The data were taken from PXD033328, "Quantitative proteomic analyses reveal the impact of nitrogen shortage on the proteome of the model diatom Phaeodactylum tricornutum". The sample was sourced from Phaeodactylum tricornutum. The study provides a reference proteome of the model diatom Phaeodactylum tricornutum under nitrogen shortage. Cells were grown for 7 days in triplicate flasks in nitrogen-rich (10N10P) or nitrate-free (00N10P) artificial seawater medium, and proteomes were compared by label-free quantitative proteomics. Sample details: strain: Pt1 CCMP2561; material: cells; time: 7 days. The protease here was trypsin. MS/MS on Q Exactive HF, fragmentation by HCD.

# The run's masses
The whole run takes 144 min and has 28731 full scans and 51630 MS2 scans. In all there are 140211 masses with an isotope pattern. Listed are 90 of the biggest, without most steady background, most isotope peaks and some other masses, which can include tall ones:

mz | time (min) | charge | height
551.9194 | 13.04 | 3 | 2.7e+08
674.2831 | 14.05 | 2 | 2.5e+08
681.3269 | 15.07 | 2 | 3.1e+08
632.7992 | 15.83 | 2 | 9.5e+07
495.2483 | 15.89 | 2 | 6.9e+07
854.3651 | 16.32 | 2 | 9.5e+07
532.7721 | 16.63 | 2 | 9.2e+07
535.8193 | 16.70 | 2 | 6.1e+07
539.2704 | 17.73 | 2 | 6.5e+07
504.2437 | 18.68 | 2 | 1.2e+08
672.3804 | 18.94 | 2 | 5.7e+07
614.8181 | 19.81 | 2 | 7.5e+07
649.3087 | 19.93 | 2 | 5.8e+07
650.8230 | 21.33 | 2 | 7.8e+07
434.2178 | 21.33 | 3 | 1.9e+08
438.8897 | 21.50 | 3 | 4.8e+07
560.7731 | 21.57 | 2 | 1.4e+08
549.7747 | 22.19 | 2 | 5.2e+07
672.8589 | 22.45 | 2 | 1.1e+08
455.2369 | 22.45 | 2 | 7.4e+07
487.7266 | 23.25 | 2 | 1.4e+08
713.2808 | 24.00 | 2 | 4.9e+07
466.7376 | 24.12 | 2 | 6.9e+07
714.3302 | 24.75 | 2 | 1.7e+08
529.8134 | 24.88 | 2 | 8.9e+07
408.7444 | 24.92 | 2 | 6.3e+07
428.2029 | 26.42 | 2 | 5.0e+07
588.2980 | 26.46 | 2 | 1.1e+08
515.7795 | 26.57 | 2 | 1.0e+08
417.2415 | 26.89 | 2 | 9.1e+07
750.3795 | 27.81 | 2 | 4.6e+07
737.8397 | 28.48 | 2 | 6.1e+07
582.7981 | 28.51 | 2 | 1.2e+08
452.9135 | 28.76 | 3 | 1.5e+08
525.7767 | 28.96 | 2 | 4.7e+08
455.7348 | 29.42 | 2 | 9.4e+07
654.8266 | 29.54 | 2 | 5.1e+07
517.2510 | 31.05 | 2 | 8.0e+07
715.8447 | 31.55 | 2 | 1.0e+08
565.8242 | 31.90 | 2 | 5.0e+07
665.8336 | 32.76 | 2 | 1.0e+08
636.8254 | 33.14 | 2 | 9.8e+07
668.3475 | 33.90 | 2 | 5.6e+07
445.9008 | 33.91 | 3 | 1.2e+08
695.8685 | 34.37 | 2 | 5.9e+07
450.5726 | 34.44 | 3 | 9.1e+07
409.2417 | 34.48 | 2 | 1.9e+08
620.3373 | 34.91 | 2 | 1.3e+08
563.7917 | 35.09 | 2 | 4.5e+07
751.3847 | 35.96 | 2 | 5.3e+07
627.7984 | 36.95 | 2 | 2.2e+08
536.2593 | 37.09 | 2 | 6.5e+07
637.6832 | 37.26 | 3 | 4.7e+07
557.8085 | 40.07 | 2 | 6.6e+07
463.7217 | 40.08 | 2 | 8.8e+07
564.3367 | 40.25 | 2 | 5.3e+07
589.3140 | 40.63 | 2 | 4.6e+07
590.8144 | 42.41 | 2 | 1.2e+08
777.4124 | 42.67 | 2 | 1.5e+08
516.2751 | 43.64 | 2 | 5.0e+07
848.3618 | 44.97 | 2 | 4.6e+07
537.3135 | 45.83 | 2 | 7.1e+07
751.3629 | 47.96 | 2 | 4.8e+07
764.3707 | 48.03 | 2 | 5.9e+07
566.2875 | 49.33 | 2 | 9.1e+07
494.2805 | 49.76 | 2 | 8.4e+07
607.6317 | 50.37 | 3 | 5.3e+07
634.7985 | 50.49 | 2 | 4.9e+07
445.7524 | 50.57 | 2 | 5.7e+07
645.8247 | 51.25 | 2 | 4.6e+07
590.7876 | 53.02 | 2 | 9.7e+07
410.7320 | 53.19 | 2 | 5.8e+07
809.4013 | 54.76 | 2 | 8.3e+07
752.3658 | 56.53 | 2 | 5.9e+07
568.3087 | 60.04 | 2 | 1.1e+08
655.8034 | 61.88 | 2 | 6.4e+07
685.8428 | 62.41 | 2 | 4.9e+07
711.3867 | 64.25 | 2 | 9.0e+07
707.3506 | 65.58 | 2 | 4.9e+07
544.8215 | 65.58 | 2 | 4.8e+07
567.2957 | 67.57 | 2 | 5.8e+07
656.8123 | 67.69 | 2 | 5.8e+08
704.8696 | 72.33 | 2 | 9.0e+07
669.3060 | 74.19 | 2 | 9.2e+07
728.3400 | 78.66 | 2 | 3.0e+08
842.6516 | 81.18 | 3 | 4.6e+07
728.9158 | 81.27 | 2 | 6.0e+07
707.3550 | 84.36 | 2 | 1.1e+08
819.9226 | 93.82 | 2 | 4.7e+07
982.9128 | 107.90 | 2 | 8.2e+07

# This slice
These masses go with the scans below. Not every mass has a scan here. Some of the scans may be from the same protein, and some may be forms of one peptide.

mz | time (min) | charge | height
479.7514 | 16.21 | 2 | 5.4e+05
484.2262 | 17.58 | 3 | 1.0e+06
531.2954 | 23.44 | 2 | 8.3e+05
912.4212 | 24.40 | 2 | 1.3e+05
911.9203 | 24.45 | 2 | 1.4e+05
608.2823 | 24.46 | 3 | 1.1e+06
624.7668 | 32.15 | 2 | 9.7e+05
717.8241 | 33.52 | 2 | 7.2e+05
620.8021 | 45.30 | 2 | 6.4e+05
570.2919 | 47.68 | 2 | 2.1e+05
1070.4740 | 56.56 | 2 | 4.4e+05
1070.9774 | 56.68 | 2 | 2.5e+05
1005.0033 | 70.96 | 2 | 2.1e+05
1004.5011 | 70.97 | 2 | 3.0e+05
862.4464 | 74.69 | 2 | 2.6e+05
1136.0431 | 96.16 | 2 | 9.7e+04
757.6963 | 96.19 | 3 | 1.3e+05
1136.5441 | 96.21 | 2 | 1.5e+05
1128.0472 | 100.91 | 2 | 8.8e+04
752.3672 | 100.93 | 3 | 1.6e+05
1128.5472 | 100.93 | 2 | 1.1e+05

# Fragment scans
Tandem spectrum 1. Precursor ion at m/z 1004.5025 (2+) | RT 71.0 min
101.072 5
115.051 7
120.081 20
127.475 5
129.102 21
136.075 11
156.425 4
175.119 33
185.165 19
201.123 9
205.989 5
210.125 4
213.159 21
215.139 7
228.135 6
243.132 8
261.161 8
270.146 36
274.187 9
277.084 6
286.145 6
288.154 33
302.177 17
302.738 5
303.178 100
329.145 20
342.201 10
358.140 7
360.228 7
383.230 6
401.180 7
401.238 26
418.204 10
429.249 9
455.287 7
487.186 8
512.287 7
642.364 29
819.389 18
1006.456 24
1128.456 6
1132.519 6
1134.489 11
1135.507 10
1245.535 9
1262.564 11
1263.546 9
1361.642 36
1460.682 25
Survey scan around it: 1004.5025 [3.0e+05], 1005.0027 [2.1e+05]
Peptide: TSVLFVVQEGESNTVDQR
Est. probability: 0.99
From: Glutathione synthetase (gshB, B5Y5J7)
Fragment ions:
y_2	303.178
y_12	1361.642
b_3-H2O	270.146
y_1	175.119
b_3	288.154
b_4	401.238
y_13	1460.682
int(VL)	213.159
imm F	120.081
int(VL-CO)	185.165
y_7	819.389
y_11	1262.564
y_10	1134.489
y_3	418.204
int(TV)	201.123
y_11-NH3	1245.535
int(LF)	261.161
int(VLF)	360.228
y_3-NH3	401.180
int(VQ)	228.135
b_4-H2O	383.230
imm Q	101.072

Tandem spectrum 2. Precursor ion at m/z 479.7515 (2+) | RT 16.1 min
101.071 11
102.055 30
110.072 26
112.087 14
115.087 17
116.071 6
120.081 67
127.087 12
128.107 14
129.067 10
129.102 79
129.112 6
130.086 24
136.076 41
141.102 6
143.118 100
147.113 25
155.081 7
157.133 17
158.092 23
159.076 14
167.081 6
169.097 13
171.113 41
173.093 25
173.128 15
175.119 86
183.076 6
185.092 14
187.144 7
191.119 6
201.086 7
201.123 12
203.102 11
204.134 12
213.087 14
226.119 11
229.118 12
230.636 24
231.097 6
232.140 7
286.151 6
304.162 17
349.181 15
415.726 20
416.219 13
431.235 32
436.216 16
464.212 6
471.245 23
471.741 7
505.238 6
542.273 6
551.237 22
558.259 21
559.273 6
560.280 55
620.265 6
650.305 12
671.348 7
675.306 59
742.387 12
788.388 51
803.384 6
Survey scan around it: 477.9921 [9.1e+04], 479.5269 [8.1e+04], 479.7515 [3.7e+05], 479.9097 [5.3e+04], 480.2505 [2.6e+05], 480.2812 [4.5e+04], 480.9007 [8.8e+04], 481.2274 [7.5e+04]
Peptide: AVLDEGAAGR
Est. probability: 0.99
From: Glutathione synthetase (gshB, B5Y5J7)
Fragment ions:
a_2	143.118
y_1	175.119
y_7	675.306
y_6	560.280
y_8	788.388
b_2	171.113
y_5	431.235
imm E	102.055
y_1-NH3	158.092
imm R-NH3	112.087
y_2	232.140
y_6-H2O	542.273
y_3-NH3	286.151
imm R	129.112

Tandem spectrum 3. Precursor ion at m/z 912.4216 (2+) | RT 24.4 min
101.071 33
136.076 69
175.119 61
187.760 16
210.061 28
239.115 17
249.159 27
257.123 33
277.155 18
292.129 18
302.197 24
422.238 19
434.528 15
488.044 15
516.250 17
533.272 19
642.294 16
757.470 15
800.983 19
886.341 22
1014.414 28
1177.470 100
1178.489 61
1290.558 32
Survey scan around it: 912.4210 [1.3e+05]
Peptide: LYQQIYGADENHTDR selected as M+1
Est. probability: 0.90
From: Glutathione synthetase (gshB, B5Y5J7)
Fragment ions:
y_10	1177.470
imm Y	136.076
y_1	175.119
imm Q	101.071
int(QQ)	257.123
y_11	1290.558
y_9	1014.414
a_2	249.159
b_4	533.272
int(YQ)	292.129
b_2	277.155
b_4-NH3	516.250
int(HT)	239.115
y_5	642.294

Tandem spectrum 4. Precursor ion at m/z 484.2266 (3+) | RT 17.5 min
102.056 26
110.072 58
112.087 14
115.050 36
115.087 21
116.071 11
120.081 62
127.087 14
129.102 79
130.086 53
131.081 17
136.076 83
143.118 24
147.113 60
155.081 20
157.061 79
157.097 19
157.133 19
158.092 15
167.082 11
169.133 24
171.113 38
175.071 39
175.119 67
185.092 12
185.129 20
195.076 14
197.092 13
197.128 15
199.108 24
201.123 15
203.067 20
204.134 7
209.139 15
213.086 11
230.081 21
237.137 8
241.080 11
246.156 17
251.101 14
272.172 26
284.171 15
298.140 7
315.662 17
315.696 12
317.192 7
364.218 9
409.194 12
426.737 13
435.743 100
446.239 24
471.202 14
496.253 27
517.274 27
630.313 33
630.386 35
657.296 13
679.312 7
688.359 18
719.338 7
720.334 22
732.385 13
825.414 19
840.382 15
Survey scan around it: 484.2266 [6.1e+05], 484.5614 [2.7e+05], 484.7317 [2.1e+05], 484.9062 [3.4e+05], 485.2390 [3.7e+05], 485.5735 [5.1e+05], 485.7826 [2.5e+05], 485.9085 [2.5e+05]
Peptide: SDYM[Oxidation]LHENNAIK
Est. probability: 0.70
From: Glutathione synthetase (gshB, B5Y5J7), if the peptide is right
Fragment ions:
imm Y	136.076
y_1-H2O	129.102
y_1	147.113
imm H	110.072
y_1-NH3	130.086
a_2	175.071
imm E	102.056
b_2	203.067
y_7	825.414
y_6	688.359

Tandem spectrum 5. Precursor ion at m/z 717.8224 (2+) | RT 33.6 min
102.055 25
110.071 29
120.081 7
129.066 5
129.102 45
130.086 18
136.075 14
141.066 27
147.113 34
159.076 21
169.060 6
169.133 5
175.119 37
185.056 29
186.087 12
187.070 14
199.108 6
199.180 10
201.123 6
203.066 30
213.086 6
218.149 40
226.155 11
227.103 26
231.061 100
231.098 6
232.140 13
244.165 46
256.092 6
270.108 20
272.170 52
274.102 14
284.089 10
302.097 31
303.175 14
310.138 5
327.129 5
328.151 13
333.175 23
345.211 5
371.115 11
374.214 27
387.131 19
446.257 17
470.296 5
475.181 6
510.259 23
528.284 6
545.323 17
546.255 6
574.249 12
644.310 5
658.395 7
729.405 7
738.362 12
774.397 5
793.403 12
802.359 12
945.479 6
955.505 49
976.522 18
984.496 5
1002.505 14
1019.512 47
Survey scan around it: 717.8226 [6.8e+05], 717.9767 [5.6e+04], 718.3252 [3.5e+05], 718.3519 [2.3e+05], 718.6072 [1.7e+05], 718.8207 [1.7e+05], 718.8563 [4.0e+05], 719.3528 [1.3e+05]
Peptide: DDANPETM[Oxidation]VLDAK
Est. probability: 0.99
From: Glutathione synthetase (gshB, B5Y5J7)
Fragment ions:
b_2	231.061
y_9-CH4SO	955.505
y_9	1019.512
y_1-H2O	129.102
y_2	218.149
y_1	147.113
b_3	302.097
a_2	203.066
imm E	102.055
y_3	333.175
y_9++	510.259
y_1-NH3	130.086
y_5	545.323
y_4	446.257
a_3	274.102
int(PET)	328.151
y_7	793.403
int(PETM[Oxidation]V)	574.249
b_3-H2O	284.089
y_2-NH3	201.123
int(PETM[Oxidation])	475.181
int(PET-H2O)	310.138

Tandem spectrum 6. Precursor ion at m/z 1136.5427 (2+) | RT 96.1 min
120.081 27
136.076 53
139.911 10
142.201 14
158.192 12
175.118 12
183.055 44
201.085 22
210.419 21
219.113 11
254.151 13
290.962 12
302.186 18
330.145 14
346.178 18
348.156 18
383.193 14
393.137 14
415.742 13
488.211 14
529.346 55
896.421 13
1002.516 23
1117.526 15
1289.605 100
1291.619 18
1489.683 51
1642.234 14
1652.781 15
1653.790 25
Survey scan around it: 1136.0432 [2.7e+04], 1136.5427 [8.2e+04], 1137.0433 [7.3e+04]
Peptide: EAFASLYSLGDDASAEDLAAVR selected as M+1
Est. probability: 0.90
From: a variant or close relative of Glutathione synthetase (gshB, B5Y5J7)
Fragment ions:
y_13	1289.605
y_5	529.346
imm Y	136.076
imm F	120.081
y_16 isotope	1653.790
y_10	1002.516
b_2	201.085
b_3	348.156
y_16	1652.781
y_11	1117.526
b_3-H2O	330.145
b_5-H2O	488.211
y_1	175.118
int(AF)	219.113

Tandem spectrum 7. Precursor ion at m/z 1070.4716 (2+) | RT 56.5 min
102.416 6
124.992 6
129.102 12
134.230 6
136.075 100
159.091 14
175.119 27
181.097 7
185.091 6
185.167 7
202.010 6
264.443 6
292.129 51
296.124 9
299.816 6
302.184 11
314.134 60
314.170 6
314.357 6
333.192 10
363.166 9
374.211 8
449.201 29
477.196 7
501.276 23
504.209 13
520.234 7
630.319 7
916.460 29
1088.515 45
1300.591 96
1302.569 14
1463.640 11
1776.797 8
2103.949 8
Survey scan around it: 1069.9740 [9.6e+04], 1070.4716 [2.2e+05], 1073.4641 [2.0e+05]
Peptide: AGYAPTDYPDGDAGVEWQAR selected as M+1
Est. probability: 0.90
From: Glutathione synthetase (gshB, B5Y5J7)
Fragment ions:
imm Y	136.075
y_12	1300.591
int(PTD)	314.134
b_3	292.129
y_10	1088.515
y_8	916.460
y_1	175.119
imm W	159.091
y_13	1463.640
b_4	363.166
int(PTD-H2O)	296.124
y_3	374.211
y_16	1776.797
int(PTDY)	477.196

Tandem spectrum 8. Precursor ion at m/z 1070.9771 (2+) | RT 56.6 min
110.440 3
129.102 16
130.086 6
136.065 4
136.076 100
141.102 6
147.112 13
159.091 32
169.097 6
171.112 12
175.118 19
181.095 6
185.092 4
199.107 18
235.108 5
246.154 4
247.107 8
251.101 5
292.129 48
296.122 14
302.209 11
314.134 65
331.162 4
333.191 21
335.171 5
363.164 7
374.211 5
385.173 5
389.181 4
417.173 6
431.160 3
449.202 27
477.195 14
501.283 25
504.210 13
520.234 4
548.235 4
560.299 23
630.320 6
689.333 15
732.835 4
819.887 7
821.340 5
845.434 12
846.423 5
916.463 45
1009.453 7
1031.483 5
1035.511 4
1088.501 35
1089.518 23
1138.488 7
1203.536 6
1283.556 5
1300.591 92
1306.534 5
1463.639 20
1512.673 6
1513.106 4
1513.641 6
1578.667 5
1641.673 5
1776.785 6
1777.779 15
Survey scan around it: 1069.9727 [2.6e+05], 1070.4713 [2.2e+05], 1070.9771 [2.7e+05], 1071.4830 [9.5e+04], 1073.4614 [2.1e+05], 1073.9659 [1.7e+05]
Peptide: AGYAPTDYPDGDAGVEWQAR selected as M+2
Est. probability: 0.99
From: Glutathione synthetase (gshB, B5Y5J7)
Fragment ions:
imm Y	136.076
y_12	1300.591
int(PTD)	314.134
b_3	292.129
y_8	916.463
y_10	1088.501
imm W	159.091
y_4	560.299
y_13	1463.639
y_1	175.118
int(PT)	199.107
y_16 isotope	1777.779
y_5	689.333
int(PTD-H2O)	296.122
int(PTDY)	477.195
int(PT-CO)	171.112
y_7	845.434
b_4	363.164
int(AP)	169.097
int(AP-CO)	141.102
y_11	1203.536
y_16	1776.785
int(PT-H2O)	181.095
a_4	335.171
y_3	374.211
y_9	1031.483
b_8-H2O	821.340
y_14	1578.667
int(YA)	235.108
int(APTD)	385.173
y_12-NH3	1283.556
y_2	246.154
int(GYAP)	389.181

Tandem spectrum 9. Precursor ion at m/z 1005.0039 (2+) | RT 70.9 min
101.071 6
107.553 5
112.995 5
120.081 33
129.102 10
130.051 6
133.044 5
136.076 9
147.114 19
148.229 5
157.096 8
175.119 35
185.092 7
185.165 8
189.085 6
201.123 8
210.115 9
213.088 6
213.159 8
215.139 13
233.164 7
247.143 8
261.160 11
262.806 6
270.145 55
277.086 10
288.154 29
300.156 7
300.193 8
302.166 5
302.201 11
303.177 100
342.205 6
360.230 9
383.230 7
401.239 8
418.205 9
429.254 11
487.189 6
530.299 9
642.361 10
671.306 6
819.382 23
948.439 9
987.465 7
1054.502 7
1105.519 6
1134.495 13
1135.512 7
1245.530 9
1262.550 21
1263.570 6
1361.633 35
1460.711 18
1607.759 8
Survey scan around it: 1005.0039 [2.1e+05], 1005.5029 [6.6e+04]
Peptide: TSVLFVVQEGESNTVDQR selected as M+1
Est. probability: 0.99
From: Glutathione synthetase (gshB, B5Y5J7)
Fragment ions:
y_2	303.177
b_3-H2O	270.145
y_12	1361.633
y_1	175.119
imm F	120.081
b_3	288.154
y_7	819.382
y_11	1262.550
y_13	1460.711
y_10	1134.495
int(LF)	261.160
y_3	418.205
y_11-NH3	1245.530
int(VLF)	360.230
y_8	948.439
b_5-H2O	530.299
y_14	1607.759
b_4	401.239
int(VL)	213.159
int(VL-CO)	185.165
int(SVL)	300.193
int(FV)	247.143
int(TV)	201.123
y_9-H2O	987.465
int(LF-CO)	233.164
b_4-H2O	383.230
imm Q	101.071
b_2	189.085

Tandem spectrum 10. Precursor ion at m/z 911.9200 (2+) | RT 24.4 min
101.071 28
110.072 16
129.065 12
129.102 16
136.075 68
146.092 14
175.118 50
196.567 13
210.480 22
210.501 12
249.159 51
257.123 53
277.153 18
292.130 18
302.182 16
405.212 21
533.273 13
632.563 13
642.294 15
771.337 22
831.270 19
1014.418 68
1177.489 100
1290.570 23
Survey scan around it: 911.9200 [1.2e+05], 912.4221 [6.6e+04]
Peptide: LYQQIYGADENHTDR
Est. probability: 0.99
From: Glutathione synthetase (gshB, B5Y5J7)
Fragment ions:
y_10	1177.489
y_9	1014.418
imm Y	136.075
int(QQ)	257.123
a_2	249.159
y_1	175.118
imm Q	101.071
y_11	1290.570
y_6	771.337
b_3	405.212
b_2	277.153
int(YQ)	292.130
imm H	110.072
y_5	642.294
b_4	533.273
int(GA)	129.065

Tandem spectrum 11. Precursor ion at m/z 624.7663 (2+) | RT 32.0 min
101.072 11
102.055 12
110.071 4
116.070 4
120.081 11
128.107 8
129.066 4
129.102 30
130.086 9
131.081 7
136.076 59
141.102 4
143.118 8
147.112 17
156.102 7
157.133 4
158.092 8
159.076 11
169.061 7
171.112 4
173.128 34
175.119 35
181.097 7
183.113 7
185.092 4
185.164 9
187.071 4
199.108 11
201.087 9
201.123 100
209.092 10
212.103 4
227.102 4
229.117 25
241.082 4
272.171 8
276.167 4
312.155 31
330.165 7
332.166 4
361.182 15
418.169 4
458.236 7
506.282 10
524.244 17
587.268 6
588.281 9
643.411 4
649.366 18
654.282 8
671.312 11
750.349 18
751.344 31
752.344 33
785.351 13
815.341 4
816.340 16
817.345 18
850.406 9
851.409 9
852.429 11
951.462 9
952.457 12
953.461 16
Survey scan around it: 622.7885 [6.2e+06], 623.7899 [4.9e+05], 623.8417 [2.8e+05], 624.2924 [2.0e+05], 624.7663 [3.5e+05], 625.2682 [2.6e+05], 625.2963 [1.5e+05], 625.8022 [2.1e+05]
Peptide: EGGGYNFYGER
Est. probability: 0.99
From: Glutathione synthetase (gshB, B5Y5J7)
Fragment ions:
imm Y	136.076
y_1	175.119
y_4	524.244
y_3	361.182
y_6	785.351
a_1	102.055
a_2	159.076
y_5	671.312
imm F	120.081
y_5-NH3	654.282
y_1-NH3	158.092
b_2-H2O	169.061
b_2	187.071

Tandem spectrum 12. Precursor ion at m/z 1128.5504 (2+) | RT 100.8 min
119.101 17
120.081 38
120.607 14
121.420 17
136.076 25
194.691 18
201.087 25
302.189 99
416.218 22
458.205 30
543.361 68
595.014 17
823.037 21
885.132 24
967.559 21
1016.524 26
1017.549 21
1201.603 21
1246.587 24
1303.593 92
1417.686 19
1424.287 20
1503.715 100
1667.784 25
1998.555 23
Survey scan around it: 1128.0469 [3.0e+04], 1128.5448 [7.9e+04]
Peptide: EAFAGLYSLGDDASAEDLAAIR selected as M+1
Est. probability: 0.90
From: Glutathione synthetase (gshB, B5Y5J7)
Fragment ions:
y_15	1503.715
y_13	1303.593
y_5	543.361
imm F	120.081
b_5-H2O	458.205
y_10	1016.524
imm Y	136.076
b_2	201.087
y_12	1246.587

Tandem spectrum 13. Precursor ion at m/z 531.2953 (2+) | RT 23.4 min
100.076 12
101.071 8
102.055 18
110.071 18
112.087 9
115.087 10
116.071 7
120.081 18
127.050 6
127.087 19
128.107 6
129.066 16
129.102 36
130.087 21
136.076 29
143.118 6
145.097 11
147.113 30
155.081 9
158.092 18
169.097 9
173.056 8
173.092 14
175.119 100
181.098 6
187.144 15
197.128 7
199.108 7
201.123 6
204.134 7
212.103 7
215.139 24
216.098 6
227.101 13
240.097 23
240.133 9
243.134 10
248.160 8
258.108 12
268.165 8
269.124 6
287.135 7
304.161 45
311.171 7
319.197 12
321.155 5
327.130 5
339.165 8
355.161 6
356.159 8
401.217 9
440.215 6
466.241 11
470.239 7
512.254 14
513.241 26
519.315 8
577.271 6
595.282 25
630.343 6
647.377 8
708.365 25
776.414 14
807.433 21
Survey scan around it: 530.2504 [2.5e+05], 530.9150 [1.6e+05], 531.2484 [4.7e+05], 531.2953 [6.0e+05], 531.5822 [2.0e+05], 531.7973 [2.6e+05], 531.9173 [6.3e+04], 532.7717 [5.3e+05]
Peptide: ATLEQSIATK
Est. probability: 0.98
From: Glutathione synthetase (gshB, B5Y5J7)
Fragment ions:
y_1-H2O	129.102
y_1	147.113
y_1-NH3	130.087
imm E	102.055
y_7	776.414
b_2	173.092
y_3	319.197
a_2	145.097
b_2-H2O	155.081
y_6	647.377
b_3-H2O	268.165
y_5	519.315
imm Q	101.071
y_2	248.160
y_6-NH3	630.343

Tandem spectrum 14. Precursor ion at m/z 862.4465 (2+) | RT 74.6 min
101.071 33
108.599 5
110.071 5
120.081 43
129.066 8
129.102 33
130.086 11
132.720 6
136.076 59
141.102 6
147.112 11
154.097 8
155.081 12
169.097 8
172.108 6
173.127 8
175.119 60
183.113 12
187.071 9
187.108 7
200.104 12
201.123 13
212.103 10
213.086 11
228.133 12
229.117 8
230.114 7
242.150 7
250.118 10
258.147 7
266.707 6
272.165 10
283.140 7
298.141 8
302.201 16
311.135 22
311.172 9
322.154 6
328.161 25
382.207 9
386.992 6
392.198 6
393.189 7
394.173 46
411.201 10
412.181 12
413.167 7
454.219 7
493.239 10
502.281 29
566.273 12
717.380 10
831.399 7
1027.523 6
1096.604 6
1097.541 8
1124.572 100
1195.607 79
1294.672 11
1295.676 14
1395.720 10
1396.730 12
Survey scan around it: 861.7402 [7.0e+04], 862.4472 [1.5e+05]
Peptide: QAQTVAPYFNTLVDR selected as M+1
Est. probability: 0.99
From: Glutathione synthetase (gshB, B5Y5J7)
Fragment ions:
y_9	1124.572
y_10	1195.607
y_1	175.119
imm Y	136.076
imm F	120.081
a_1	101.071
b_3	328.161
b_3-NH3	311.135
y_11 isotope	1295.676
int(TV)	201.123
int(TV-H2O)	183.113
b_2	200.104
b_4-NH3	412.181
y_12 isotope	1396.730
y_11	1294.672
y_12	1395.720
int(QT-H2O)	212.103
b_4-H2O	411.201
y_6	717.380
int(AP)	169.097
int(TV-CO)	173.127
int(QT)	230.114
y_8	1027.523
a_2	172.108
int(AP-CO)	141.102

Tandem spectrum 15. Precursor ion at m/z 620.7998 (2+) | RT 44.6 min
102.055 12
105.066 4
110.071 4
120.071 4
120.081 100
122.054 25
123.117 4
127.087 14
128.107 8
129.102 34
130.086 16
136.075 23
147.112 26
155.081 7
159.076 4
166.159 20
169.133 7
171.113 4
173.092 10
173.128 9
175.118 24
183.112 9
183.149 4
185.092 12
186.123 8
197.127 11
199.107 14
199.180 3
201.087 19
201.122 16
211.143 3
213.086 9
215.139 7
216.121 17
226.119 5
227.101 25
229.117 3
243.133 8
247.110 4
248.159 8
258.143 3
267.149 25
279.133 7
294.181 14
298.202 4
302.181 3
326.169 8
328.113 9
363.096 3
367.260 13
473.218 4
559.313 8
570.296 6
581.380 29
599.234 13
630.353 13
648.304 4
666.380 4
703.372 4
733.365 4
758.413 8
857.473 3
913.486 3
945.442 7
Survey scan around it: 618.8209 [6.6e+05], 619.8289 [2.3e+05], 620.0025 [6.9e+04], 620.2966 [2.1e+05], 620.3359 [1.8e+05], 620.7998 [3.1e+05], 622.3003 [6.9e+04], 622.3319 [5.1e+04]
Peptide: FFPDDAEAVTK selected as M+1
Est. probability: 0.55
From: Glutathione synthetase (gshB, B5Y5J7), if the peptide is right
Fragment ions:
imm F	120.081
y_1-H2O	129.102
y_1	147.112
a_2	267.149
y_1-NH3	130.086
int(PDDAEA)	599.234
imm E	102.055
int(PDD)	328.113
y_2	248.159
y_9	945.442
y_7	733.365

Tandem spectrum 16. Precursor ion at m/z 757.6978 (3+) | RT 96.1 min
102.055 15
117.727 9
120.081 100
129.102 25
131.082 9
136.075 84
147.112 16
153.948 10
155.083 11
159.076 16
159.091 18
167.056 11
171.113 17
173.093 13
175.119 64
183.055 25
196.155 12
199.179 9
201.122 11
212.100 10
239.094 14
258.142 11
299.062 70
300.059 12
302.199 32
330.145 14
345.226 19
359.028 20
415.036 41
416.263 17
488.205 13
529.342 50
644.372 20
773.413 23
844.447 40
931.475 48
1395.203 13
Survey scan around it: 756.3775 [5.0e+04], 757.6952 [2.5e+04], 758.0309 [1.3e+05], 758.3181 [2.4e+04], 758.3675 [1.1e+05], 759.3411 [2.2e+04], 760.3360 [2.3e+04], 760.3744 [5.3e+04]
Peptide: EAFASLYSLGDDASAEDLAAVR
Est. probability: 0.90
From: a variant or close relative of Glutathione synthetase (gshB, B5Y5J7)
Fragment ions:
imm F	120.081
imm Y	136.075
y_1	175.119
y_5	529.342
y_9	931.475
y_8	844.447
y_7	773.413
y_6	644.372
y_3	345.226
int(LG)	171.113
y_4	416.263
int(AS)	159.076
a_1	102.055
b_3-H2O	330.145
a_2	173.093
b_5-H2O	488.205
int(SLG)	258.142
int(SL)	201.122
int(AS-CO)	131.082

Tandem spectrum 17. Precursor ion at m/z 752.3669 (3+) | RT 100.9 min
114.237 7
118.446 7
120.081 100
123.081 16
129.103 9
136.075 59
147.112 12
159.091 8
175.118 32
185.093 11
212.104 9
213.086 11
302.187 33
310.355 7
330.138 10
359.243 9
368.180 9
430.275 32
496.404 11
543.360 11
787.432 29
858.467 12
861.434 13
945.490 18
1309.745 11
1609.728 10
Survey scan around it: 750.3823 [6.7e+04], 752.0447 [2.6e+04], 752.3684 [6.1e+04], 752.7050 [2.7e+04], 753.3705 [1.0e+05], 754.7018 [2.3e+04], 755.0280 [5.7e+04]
Peptide: EAFAGLYSLGDDASAEDLAAIR
Est. probability: 0.90
From: Glutathione synthetase (gshB, B5Y5J7)
Fragment ions:
imm F	120.081
imm Y	136.075
y_1	175.118
y_4	430.275
y_7	787.432
y_9	945.490
y_8	858.467
y_5	543.360
y_3	359.243

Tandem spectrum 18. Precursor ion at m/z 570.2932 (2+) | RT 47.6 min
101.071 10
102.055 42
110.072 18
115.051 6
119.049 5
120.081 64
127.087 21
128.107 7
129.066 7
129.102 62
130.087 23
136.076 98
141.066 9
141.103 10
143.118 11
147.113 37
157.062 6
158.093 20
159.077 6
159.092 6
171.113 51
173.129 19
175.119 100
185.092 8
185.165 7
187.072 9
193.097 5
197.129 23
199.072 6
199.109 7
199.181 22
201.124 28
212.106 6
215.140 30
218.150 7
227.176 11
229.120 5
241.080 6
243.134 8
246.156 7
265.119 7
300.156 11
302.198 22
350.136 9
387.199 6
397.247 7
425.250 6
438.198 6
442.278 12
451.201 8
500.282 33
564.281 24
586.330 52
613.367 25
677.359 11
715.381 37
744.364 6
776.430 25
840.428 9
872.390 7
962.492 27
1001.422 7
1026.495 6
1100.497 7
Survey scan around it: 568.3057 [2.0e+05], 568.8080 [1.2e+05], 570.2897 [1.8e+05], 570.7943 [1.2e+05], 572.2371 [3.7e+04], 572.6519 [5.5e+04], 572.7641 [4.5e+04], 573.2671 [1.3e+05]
Peptide: LGEYILM[Oxidation]ER
Est. probability: 0.99
From: Glutathione synthetase (gshB, B5Y5J7)
Fragment ions:
y_1	175.119
imm Y	136.076
b_2	171.113
imm E	102.055
y_4-CH4SO	500.282
y_8-CH4SO	962.492
y_6-CH4SO	776.430
y_5-CH4SO	613.367
y_4	564.281
y_1-NH3	158.093
b_3	300.156
y_5	677.359
a_2	143.118
y_6	840.428
int(GEY)	350.136
y_3	451.201
y_8	1026.495
y_3-CH4SO	387.199

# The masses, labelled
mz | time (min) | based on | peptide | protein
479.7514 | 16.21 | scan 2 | AVLDEGAAGR | gshB
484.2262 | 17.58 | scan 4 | SDYM[Oxidation]LHENNAIK (uncertain) | gshB, if the peptide is right
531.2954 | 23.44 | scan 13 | ATLEQSIATK | gshB
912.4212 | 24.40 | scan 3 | LYQQIYGADENHTDR selected as M+1 | gshB
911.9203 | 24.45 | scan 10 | LYQQIYGADENHTDR | gshB
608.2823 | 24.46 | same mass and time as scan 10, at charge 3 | LYQQIYGADENHTDR | gshB
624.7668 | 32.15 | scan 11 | EGGGYNFYGER | gshB
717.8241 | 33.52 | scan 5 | DDANPETM[Oxidation]VLDAK | gshB
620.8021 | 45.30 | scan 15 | FFPDDAEAVTK selected as M+1 (uncertain) | gshB, if the peptide is right
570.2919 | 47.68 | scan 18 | LGEYILM[Oxidation]ER | gshB
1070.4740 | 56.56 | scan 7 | AGYAPTDYPDGDAGVEWQAR selected as M+1 | gshB
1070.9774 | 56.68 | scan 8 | AGYAPTDYPDGDAGVEWQAR selected as M+2 | gshB
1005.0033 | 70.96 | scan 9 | TSVLFVVQEGESNTVDQR selected as M+1 | gshB
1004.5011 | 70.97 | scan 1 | TSVLFVVQEGESNTVDQR | gshB
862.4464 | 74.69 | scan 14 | QAQTVAPYFNTLVDR selected as M+1 | gshB
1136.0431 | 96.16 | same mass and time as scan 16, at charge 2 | EAFASLYSLGDDASAEDLAAVR | a variant or close relative of gshB
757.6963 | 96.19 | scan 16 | EAFASLYSLGDDASAEDLAAVR | a variant or close relative of gshB
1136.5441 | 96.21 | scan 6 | EAFASLYSLGDDASAEDLAAVR selected as M+1 | a variant or close relative of gshB
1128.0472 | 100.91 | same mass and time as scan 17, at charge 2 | EAFAGLYSLGDDASAEDLAAIR | gshB
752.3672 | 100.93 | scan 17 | EAFAGLYSLGDDASAEDLAAIR | gshB
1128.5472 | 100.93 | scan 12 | EAFAGLYSLGDDASAEDLAAIR selected as M+1 | gshB

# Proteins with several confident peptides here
- Scans 1, 2, 3, 5, 6, 7, 8, 9, 10, 11, 12, 13, 14, 16, 17 and 18: 11 peptides of Glutathione synthetase (gshB, B5Y5J7) or of its close relatives. Scans 4 and 15 may belong here too.